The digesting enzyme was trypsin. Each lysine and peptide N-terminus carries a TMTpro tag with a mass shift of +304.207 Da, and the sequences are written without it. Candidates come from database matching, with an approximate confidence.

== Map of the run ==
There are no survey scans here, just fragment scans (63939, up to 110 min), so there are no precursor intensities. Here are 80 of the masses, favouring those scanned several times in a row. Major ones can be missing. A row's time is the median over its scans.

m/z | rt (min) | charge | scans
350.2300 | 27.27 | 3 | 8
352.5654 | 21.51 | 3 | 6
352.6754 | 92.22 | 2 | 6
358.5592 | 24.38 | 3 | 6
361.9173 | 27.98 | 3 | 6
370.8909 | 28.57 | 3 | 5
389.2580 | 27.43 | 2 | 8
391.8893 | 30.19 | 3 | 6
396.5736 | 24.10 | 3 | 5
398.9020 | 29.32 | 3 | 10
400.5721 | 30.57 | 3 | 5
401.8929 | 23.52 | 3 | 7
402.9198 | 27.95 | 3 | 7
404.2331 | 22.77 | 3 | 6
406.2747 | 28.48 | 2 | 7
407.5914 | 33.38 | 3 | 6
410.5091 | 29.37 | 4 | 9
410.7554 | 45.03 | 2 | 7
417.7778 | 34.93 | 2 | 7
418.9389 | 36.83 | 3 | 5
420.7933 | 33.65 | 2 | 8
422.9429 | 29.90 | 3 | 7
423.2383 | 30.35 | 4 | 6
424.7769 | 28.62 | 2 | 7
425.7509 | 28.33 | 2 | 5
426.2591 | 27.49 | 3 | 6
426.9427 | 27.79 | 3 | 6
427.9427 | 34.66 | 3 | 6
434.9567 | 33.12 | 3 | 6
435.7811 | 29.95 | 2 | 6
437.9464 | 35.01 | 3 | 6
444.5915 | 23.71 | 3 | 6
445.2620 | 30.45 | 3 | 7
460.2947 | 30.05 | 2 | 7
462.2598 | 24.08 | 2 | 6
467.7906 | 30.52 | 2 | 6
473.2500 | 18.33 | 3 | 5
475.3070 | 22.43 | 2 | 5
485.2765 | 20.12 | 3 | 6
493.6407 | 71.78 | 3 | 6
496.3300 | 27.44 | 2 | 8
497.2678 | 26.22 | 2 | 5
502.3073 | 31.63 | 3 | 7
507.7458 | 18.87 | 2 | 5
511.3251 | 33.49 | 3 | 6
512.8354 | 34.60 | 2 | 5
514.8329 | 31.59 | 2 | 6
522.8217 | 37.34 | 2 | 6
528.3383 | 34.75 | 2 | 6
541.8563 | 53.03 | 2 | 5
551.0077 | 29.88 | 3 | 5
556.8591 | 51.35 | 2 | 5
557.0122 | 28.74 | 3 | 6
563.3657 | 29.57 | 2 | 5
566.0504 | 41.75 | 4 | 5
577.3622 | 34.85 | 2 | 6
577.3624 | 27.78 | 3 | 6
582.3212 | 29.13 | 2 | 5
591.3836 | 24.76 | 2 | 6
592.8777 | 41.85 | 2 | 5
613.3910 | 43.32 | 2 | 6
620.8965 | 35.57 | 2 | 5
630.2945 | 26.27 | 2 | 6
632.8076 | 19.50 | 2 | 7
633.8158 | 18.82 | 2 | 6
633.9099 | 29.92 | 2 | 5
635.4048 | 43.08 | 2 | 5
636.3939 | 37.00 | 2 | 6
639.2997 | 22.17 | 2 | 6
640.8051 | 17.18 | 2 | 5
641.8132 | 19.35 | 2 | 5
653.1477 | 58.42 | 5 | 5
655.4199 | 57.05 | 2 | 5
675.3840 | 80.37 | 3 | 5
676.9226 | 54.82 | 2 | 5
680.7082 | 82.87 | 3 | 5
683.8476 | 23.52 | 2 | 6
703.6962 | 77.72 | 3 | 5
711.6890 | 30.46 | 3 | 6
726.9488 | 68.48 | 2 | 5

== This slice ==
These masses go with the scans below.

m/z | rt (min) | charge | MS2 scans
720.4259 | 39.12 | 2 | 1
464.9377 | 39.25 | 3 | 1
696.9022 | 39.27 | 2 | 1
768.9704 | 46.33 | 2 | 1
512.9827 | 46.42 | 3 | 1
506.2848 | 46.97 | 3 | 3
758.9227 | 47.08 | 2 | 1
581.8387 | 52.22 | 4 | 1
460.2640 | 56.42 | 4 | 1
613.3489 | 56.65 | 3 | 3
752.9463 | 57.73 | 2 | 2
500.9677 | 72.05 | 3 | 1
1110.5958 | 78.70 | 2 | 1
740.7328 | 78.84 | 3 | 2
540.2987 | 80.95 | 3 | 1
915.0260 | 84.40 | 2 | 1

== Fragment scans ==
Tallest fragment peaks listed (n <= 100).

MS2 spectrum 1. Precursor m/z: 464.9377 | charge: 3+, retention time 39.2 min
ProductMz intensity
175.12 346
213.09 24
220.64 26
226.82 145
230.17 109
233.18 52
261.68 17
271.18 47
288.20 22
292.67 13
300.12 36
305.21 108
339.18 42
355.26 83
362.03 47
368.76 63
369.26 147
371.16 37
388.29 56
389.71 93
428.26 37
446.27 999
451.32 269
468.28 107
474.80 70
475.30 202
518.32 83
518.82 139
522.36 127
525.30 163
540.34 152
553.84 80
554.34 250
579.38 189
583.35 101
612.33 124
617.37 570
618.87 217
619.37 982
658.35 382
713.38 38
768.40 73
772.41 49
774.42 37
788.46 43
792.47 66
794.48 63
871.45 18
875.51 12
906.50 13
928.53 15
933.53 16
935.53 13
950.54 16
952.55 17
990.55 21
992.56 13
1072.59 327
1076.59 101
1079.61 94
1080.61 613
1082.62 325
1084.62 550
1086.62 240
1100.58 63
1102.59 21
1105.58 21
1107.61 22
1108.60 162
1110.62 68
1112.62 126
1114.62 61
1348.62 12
Ions assigned: y2++ at 261.68; whole tag at 305.21; y1+ at 451.32; b1+ at 468.28; y2+ at 522.36; b2+ at 525.30; y3+ at 579.38; b3+ at 612.33; b4+ at 713.38; b6+ at 871.45
Top candidate: YGSTTGAK, 90%

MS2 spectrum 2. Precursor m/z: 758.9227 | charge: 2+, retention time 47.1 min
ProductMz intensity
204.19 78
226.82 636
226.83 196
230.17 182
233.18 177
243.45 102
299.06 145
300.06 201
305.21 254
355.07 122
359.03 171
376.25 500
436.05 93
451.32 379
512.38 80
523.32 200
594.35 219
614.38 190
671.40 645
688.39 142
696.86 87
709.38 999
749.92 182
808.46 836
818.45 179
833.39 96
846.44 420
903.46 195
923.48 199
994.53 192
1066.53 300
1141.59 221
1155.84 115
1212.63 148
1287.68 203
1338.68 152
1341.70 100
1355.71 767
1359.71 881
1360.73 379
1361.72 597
Ions assigned: whole tag at 305.21; b1+ at 376.25; y1+ at 451.32; b2+ at 523.32; b3+ at 594.35; y2+ at 614.38; y3+ at 671.40; b4+ at 709.38; p-H2O++ at 749.92; y4+ at 808.46; a5+ at 818.45; b5+ at 846.44; b6+ at 903.46; y5+ at 923.48; y6+ at 994.53; b7+ at 1066.53; y7+ at 1141.59
Top candidate: AFADHGYK, 99%

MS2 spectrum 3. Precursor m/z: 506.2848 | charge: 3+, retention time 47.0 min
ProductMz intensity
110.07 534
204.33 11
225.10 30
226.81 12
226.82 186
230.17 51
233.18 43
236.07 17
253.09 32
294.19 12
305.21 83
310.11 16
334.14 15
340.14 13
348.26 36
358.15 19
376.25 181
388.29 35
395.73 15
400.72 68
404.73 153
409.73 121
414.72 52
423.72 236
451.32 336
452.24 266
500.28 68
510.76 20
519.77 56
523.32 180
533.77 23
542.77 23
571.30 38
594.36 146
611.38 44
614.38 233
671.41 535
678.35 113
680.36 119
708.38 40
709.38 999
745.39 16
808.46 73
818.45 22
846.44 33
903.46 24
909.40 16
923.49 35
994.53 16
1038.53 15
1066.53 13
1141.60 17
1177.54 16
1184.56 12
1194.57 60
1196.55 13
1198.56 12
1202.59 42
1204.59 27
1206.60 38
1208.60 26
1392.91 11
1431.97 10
The same neutral mass as scan 2, in a different charge state and at about the same time. Shared peaks include scan 2's b7+, y1+, y2+, y3+, y4+, y5+, y6+ and y7+.
Ions assigned: imm H at 110.07; int(DH-CO) at 225.10; int(DH) at 253.09; whole tag at 305.21; int(DHG) at 310.11; int(FAD) at 334.14; a1+ at 348.26; int(HGY) at 358.15; b1+ at 376.25; y4++ at 404.73; b5-H2O++ at 414.72; b5++ at 423.72; y1+ at 451.32; b6++ at 452.24; p-H2O+++ at 500.28; b2+ at 523.32; b7++ at 533.77; y7++ at 571.30; b3+ at 594.36; y2+ at 614.38; y3+ at 671.41; b4+ at 709.38; y4+ at 808.46; a5+ at 818.45; b5+ at 846.44; b6+ at 903.46; y5+ at 923.49; y6+ at 994.53; a7+ at 1038.53; b7+ at 1066.53; y7+ at 1141.60
Top candidate: AFADHGYK, 99%

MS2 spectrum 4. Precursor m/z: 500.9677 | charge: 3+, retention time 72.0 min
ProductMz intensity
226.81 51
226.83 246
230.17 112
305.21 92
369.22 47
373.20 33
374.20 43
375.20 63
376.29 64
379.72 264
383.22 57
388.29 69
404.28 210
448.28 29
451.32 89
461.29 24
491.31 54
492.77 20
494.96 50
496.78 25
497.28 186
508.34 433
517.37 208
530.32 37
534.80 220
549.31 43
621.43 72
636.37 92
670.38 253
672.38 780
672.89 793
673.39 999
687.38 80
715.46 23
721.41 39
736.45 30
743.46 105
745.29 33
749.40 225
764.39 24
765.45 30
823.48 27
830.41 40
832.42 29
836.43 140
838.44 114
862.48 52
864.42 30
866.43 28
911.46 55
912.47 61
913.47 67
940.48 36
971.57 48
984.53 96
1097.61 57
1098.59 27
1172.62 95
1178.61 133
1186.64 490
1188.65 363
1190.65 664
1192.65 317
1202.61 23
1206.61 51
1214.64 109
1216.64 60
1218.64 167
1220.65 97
Ions assigned: none made
Top candidate: no peptide assigned

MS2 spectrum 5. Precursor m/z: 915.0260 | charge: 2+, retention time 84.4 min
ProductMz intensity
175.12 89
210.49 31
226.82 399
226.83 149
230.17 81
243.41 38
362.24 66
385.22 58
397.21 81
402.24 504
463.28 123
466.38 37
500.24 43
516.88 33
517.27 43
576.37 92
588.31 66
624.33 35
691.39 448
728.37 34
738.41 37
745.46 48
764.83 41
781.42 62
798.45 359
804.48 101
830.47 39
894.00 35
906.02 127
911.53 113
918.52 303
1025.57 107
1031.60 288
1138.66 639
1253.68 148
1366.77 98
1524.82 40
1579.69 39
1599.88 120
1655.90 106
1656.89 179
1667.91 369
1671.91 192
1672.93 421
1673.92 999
Ions assigned: y1+ at 175.12; b1+ at 362.24; y3-NH3+ at 385.22; int(PLAD) at 397.21; y3+ at 402.24; b2+ at 463.28; y4-NH3+ at 500.24; y4+ at 517.27; b3+ at 576.37; y5+ at 588.31; int(PLADNL) at 624.33; b4+ at 691.39; y7-NH3+ at 781.42; y7+ at 798.45; b5+ at 804.48; p-H2O++ at 906.02; y8+ at 911.53; b6+ at 918.52; y9+ at 1025.57; b7+ at 1031.60; y10+ at 1138.66; y11+ at 1253.68; y12+ at 1366.77; b12-NH3+ at 1524.82
Top candidate: GTIDLNLPLADNLR, 99%

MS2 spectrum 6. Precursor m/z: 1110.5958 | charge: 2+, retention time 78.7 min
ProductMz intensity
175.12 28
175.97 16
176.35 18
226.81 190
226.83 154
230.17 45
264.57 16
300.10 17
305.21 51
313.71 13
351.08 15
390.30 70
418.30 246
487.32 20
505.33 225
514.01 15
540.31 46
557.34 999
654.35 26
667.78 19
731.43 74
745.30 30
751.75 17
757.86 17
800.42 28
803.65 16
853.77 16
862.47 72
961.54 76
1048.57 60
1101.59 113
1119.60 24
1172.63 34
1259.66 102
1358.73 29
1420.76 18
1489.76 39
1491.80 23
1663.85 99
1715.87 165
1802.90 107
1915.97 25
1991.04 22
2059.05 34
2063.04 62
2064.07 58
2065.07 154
Ions assigned: y1+ at 175.12; whole tag at 305.21; a1+ at 390.30; b1+ at 418.30; b2-H2O+ at 487.32; b2+ at 505.33; y5-NH3+ at 540.31; y5+ at 557.34; y6-H2O+ at 654.35; b4+ at 731.43; y8+ at 800.42; b5+ at 862.47; b6+ at 961.54; b7+ at 1048.57; y11+ at 1101.59; b8+ at 1119.60; y12+ at 1172.63; y13+ at 1259.66; y14+ at 1358.73; b11+ at 1420.76; y15+ at 1489.76; b12+ at 1491.80; b14+ at 1663.85; y17+ at 1715.87; y18+ at 1802.90
Top candidate: LSPEMVSASTLAGDPITAR, 99%

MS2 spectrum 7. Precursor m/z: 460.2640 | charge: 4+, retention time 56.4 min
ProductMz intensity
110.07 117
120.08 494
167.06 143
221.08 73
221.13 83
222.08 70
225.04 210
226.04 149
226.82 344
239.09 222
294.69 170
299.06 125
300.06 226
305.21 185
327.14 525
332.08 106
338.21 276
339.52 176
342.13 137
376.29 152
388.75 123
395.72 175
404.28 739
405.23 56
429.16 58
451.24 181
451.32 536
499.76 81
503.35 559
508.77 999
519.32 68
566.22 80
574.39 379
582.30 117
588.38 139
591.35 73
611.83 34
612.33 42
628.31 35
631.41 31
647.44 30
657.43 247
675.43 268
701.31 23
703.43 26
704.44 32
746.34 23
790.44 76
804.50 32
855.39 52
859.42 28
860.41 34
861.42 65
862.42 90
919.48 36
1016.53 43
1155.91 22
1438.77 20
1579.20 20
Ions assigned: imm H at 110.07; imm F at 120.08; y2++ at 294.69; whole tag at 305.21; y3++ at 338.21; y6+++ at 339.52; int(PED) at 342.13; a1+ at 376.29; y4++ at 395.72; b1+ at 404.28; int(PEDS) at 429.16; y5-H2O++ at 451.24; y1+ at 451.32; y6-H2O++ at 499.76; b2+ at 503.35; y6++ at 508.77; int(PEDSH) at 566.22; b3+ at 574.39; y7++ at 582.30; y2+ at 588.38; a4+ at 647.44; b4-H2O+ at 657.43; b4+ at 675.43; y4+ at 790.44; b5-H2O+ at 804.50; y5+ at 919.48; y6+ at 1016.53
Top candidate: VVATFPEDSHK, 99%

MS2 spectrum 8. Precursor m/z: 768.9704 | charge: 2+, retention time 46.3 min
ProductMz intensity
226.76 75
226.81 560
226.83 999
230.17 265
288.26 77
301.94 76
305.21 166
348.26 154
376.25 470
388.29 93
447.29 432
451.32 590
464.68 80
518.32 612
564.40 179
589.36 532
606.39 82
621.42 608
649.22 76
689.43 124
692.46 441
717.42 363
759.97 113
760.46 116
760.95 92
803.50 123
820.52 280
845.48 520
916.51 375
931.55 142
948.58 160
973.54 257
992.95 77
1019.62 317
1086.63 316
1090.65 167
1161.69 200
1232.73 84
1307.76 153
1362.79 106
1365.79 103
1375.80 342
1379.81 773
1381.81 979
Ions assigned: whole tag at 305.21; a1+ at 348.26; b1+ at 376.25; b2+ at 447.29; y1+ at 451.32; b3+ at 518.32; y2+ at 564.40; b4+ at 589.36; y3+ at 621.42; y4+ at 692.46; b5+ at 717.42; p-H2O++ at 759.97; p-NH3++ at 760.46; y5-NH3+ at 803.50; y5+ at 820.52; b6+ at 845.48; b7+ at 916.51; y6-NH3+ at 931.55; y6+ at 948.58; b8+ at 973.54; y7+ at 1019.62; b9+ at 1086.63; y8+ at 1090.65; y9+ at 1161.69
Top candidate: AAAAQQAGLK, 99%

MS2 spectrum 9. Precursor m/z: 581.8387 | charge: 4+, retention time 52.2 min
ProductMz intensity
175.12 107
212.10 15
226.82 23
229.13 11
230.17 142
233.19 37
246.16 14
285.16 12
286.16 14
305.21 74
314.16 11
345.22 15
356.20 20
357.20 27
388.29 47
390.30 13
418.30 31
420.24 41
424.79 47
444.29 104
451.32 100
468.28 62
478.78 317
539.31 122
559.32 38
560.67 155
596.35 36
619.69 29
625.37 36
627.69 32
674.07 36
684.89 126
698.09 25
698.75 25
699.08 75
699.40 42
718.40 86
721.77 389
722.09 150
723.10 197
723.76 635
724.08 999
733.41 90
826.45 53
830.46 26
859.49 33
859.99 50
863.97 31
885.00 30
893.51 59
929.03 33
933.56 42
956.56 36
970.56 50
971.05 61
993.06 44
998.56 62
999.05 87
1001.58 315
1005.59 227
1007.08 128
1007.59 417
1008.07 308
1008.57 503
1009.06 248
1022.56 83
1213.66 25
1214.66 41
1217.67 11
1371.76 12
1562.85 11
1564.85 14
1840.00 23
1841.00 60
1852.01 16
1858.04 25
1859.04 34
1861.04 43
Ions assigned: y1+ at 175.12; y2-NH3+ at 229.13; y2+ at 246.16; whole tag at 305.21; y3+ at 345.22; y4+ at 444.29; b1+ at 468.28; y9++ at 478.78; b2+ at 539.31; y5+ at 559.32; y15+++ at 619.69; b12+++ at 627.69; b7++ at 684.89; y8-NH3+ at 826.45; y14-NH3++ at 885.00; y14++ at 893.51; y15++ at 929.03; y9+ at 956.56
Top candidate: YAPNAKDLAGRDVVAR, 99%

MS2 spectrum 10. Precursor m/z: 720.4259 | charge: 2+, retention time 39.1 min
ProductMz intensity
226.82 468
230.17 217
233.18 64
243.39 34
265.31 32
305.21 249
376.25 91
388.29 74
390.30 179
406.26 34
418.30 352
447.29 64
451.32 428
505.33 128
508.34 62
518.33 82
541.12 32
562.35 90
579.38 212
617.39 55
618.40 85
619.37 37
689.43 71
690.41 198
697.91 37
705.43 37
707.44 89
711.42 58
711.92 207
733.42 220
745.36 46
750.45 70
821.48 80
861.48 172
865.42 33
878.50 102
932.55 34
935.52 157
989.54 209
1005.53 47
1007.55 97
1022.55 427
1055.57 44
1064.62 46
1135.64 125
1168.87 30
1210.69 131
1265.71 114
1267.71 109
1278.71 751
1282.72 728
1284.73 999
Ions assigned: whole tag at 305.21; a1+ at 390.30; b1+ at 418.30; y1+ at 451.32; b2+ at 505.33; b3+ at 562.35; y2+ at 579.38; b4+ at 619.37; y3-NH3+ at 690.41; y3+ at 707.44; p-H2O++ at 711.42; p-NH3++ at 711.92; b5+ at 733.42; y4+ at 821.48; b6+ at 861.48; y5+ at 878.50; y6+ at 935.52; b7+ at 989.54; y7-NH3+ at 1005.53; y7+ at 1022.55
Top candidate: LSGGNQQK, 99%

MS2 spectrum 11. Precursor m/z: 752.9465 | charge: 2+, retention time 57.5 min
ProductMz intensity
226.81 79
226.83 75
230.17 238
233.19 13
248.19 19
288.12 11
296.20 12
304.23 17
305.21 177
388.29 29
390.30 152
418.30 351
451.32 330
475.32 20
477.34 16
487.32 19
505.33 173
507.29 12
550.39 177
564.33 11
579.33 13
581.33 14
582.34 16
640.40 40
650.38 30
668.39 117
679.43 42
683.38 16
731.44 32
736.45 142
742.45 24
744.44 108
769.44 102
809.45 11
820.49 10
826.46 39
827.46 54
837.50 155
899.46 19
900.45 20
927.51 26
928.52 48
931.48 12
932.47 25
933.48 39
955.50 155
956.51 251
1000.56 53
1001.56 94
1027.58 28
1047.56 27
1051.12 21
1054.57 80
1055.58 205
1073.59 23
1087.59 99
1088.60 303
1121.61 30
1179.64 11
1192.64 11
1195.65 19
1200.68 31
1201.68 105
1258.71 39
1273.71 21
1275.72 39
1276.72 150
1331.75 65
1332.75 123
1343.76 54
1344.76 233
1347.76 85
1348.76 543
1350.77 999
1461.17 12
Ions assigned: int(TGE) at 288.12; whole tag at 305.21; a1+ at 390.30; b1+ at 418.30; y1+ at 451.32; a2+ at 477.34; b2-H2O+ at 487.32; b2+ at 505.33; y2+ at 550.39; a3+ at 640.40; b3-H2O+ at 650.38; b3+ at 668.39; y3+ at 679.43; y4+ at 736.45; b4+ at 769.44; b5+ at 826.46; y5+ at 837.50; a6+ at 927.51; b6+ at 955.50; y6+ at 1000.56; b7+ at 1054.57; y7+ at 1087.59
Top candidate: LSYTGEVK, 99%

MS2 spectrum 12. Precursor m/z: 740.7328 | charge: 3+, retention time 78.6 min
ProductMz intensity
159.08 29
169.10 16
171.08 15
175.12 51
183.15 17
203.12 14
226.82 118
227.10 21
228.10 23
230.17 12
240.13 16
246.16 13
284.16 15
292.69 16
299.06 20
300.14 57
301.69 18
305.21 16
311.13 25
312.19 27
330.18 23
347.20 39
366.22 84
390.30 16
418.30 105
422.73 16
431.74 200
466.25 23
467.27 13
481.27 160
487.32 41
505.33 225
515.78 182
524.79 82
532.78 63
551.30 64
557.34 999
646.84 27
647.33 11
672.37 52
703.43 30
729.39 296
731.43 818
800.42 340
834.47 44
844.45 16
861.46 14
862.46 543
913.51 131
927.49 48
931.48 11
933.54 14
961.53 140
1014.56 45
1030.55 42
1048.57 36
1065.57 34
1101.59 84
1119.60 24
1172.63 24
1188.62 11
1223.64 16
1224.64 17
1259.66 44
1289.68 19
The same neutral mass as scan 6, in a different charge state and at about the same time. Recurring here: scan 6's b7+, b8+, y1+, y5+, y8+, y11+, y12+ and y13+.
Ions assigned: int(SA) at 159.08; y1+ at 175.12; int(PE) at 227.10; y2+ at 246.16; whole tag at 305.21; int(PIT) at 312.19; y3-NH3+ at 330.18; y3+ at 347.20; a1+ at 390.30; b1+ at 418.30; b2-H2O+ at 487.32; b2+ at 505.33; y11++ at 551.30; y5+ at 557.34; y6+ at 672.37; a4+ at 703.43; y7+ at 729.39; b4+ at 731.43; y8+ at 800.42; a5+ at 834.47; b5-H2O+ at 844.45; b5+ at 862.46; y9+ at 913.51; a6+ at 933.54; b6+ at 961.53; y10+ at 1014.56; b7-H2O+ at 1030.55; b7+ at 1048.57; y11+ at 1101.59; b8+ at 1119.60; y12+ at 1172.63; b9-H2O+ at 1188.62; y13+ at 1259.66; b10-H2O+ at 1289.68
Top candidate: LSPEMVSASTLAGDPITAR, 99%

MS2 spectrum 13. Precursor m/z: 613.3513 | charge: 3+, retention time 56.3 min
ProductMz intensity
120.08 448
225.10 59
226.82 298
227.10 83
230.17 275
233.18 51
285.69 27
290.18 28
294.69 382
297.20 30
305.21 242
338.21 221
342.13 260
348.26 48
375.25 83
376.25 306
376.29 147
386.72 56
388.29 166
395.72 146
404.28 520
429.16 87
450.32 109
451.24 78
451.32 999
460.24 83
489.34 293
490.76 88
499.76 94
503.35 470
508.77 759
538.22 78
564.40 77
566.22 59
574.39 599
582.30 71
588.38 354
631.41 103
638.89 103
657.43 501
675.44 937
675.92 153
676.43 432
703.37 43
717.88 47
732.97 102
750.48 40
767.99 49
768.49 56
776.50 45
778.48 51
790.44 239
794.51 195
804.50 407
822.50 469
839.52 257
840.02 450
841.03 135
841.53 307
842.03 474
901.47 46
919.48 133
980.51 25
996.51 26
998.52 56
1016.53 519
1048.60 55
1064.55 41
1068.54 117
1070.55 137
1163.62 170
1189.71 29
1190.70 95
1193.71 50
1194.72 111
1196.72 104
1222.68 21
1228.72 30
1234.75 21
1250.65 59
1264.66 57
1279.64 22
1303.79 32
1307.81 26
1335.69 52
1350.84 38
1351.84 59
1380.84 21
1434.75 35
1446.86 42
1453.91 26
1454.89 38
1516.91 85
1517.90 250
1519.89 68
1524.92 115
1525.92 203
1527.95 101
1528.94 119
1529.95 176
The same neutral mass as scan 7, in a different charge state and at about the same time. Shared peaks include that scan's y2++, y3++, y4+, y4++, y5+, y6+, y6++ and y7++.
Ions assigned: imm F at 120.08; int(SH) at 225.10; int(PE) at 227.10; y2++ at 294.69; whole tag at 305.21; y3++ at 338.21; int(PED) at 342.13; a1+ at 376.29; y4-H2O++ at 386.72; y4++ at 395.72; b1+ at 404.28; int(PEDS) at 429.16; y5-H2O++ at 451.24; y1+ at 451.32; y5++ at 460.24; y6-H2O++ at 499.76; b2+ at 503.35; y6++ at 508.77; int(PEDSH) at 566.22; b3+ at 574.39; y7++ at 582.30; y2+ at 588.38; b4-H2O+ at 657.43; b4+ at 675.44; y10++ at 717.88; y4+ at 790.44; a5+ at 794.51; b5-H2O+ at 804.50; b5+ at 822.50; y5-H2O+ at 901.47; y5+ at 919.48; y6-H2O+ at 998.52; y6+ at 1016.53; b7+ at 1048.60; b8+ at 1163.62; b9+ at 1250.65; y8+ at 1264.66; y9+ at 1335.69; y10+ at 1434.75
Top candidate: VVATFPEDSHK, 90%

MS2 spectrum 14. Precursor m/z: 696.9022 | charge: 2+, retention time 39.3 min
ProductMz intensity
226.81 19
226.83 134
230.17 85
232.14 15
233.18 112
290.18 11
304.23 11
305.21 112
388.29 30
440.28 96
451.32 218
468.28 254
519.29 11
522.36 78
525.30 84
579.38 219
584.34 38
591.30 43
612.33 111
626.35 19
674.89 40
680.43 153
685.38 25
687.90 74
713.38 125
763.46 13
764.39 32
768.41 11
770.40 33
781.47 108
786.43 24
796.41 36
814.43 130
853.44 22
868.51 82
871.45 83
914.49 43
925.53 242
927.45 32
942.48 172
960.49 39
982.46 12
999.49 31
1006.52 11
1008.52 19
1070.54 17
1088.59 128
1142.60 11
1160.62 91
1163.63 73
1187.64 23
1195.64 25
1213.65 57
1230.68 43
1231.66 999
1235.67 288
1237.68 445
The same neutral mass as scan 1, in a different charge state and at about the same time. Recurring here: scan 1's b1+, b2+, b3+, b4+, b6+, y1+, y2+ and y3+.
Ions assigned: whole tag at 305.21; a1+ at 440.28; y1+ at 451.32; b1+ at 468.28; y2+ at 522.36; b2+ at 525.30; y3+ at 579.38; a3+ at 584.34; b3+ at 612.33; y4+ at 680.43; a4+ at 685.38; p-H2O++ at 687.90; b4+ at 713.38; y5-H2O+ at 763.46; y5+ at 781.47; a5+ at 786.43; b5-H2O+ at 796.41; b5+ at 814.43; b6-H2O+ at 853.44; y6+ at 868.51; b6+ at 871.45; a7+ at 914.49; y7+ at 925.53; b7+ at 942.48
Top candidate: YGSTTGAK, 99%

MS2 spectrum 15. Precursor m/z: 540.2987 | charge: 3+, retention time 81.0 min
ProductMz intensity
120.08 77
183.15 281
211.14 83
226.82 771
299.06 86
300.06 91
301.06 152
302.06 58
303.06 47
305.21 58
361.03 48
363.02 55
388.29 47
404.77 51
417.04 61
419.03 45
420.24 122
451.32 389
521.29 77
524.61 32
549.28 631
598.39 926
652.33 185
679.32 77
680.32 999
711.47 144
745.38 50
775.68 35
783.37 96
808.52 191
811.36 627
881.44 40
Ions assigned: imm F at 120.08; int(PI-CO) at 183.15; int(PI) at 211.14; whole tag at 305.21; y4++ at 404.77; b1+ at 420.24; y1+ at 451.32; a2+ at 521.29; b2+ at 549.28; y2+ at 598.39; a3+ at 652.33; b3+ at 680.32; y3+ at 711.47; a4+ at 783.37; y4+ at 808.52; b4+ at 811.36
Top candidate: DEMMPIFK, 99%

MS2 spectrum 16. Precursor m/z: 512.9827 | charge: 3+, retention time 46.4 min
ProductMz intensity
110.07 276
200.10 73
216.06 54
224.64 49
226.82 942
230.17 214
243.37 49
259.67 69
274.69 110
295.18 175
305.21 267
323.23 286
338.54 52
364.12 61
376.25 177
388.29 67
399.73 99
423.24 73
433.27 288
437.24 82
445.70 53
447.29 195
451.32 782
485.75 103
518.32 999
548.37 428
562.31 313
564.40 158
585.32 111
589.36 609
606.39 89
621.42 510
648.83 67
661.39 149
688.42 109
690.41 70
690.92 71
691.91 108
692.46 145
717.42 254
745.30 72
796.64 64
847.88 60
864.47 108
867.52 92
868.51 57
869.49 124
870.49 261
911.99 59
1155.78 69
The same neutral mass as scan 8, in a different charge state and at about the same time. Recurring here: that scan's b2+, b3+, b4+, b5+, y1+, y2+, y3+ and y4+.
Ions assigned: whole tag at 305.21; b1+ at 376.25; b2+ at 447.29; y1+ at 451.32; b3+ at 518.32; y2+ at 564.40; b4+ at 589.36; y3+ at 621.42; y4+ at 692.46; b5+ at 717.42
Top candidate: AAAAQQAGLK, 99%

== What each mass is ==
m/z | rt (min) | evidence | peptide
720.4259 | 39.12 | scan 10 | LSGGNQQK
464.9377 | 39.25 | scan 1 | YGSTTGAK
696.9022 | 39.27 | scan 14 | YGSTTGAK
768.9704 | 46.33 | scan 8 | AAAAQQAGLK
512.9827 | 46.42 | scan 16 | AAAAQQAGLK
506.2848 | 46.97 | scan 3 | AFADHGYK
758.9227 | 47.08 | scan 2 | AFADHGYK
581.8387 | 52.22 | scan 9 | YAPNAKDLAGRDVVAR
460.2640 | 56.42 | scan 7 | VVATFPEDSHK
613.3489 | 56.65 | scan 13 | VVATFPEDSHK
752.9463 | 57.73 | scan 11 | LSYTGEVK
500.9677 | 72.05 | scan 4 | unknown
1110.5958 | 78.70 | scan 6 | LSPEMVSASTLAGDPITAR
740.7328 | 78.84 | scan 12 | LSPEMVSASTLAGDPITAR
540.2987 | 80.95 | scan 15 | DEMMPIFK
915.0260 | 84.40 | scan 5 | GTIDLNLPLADNLR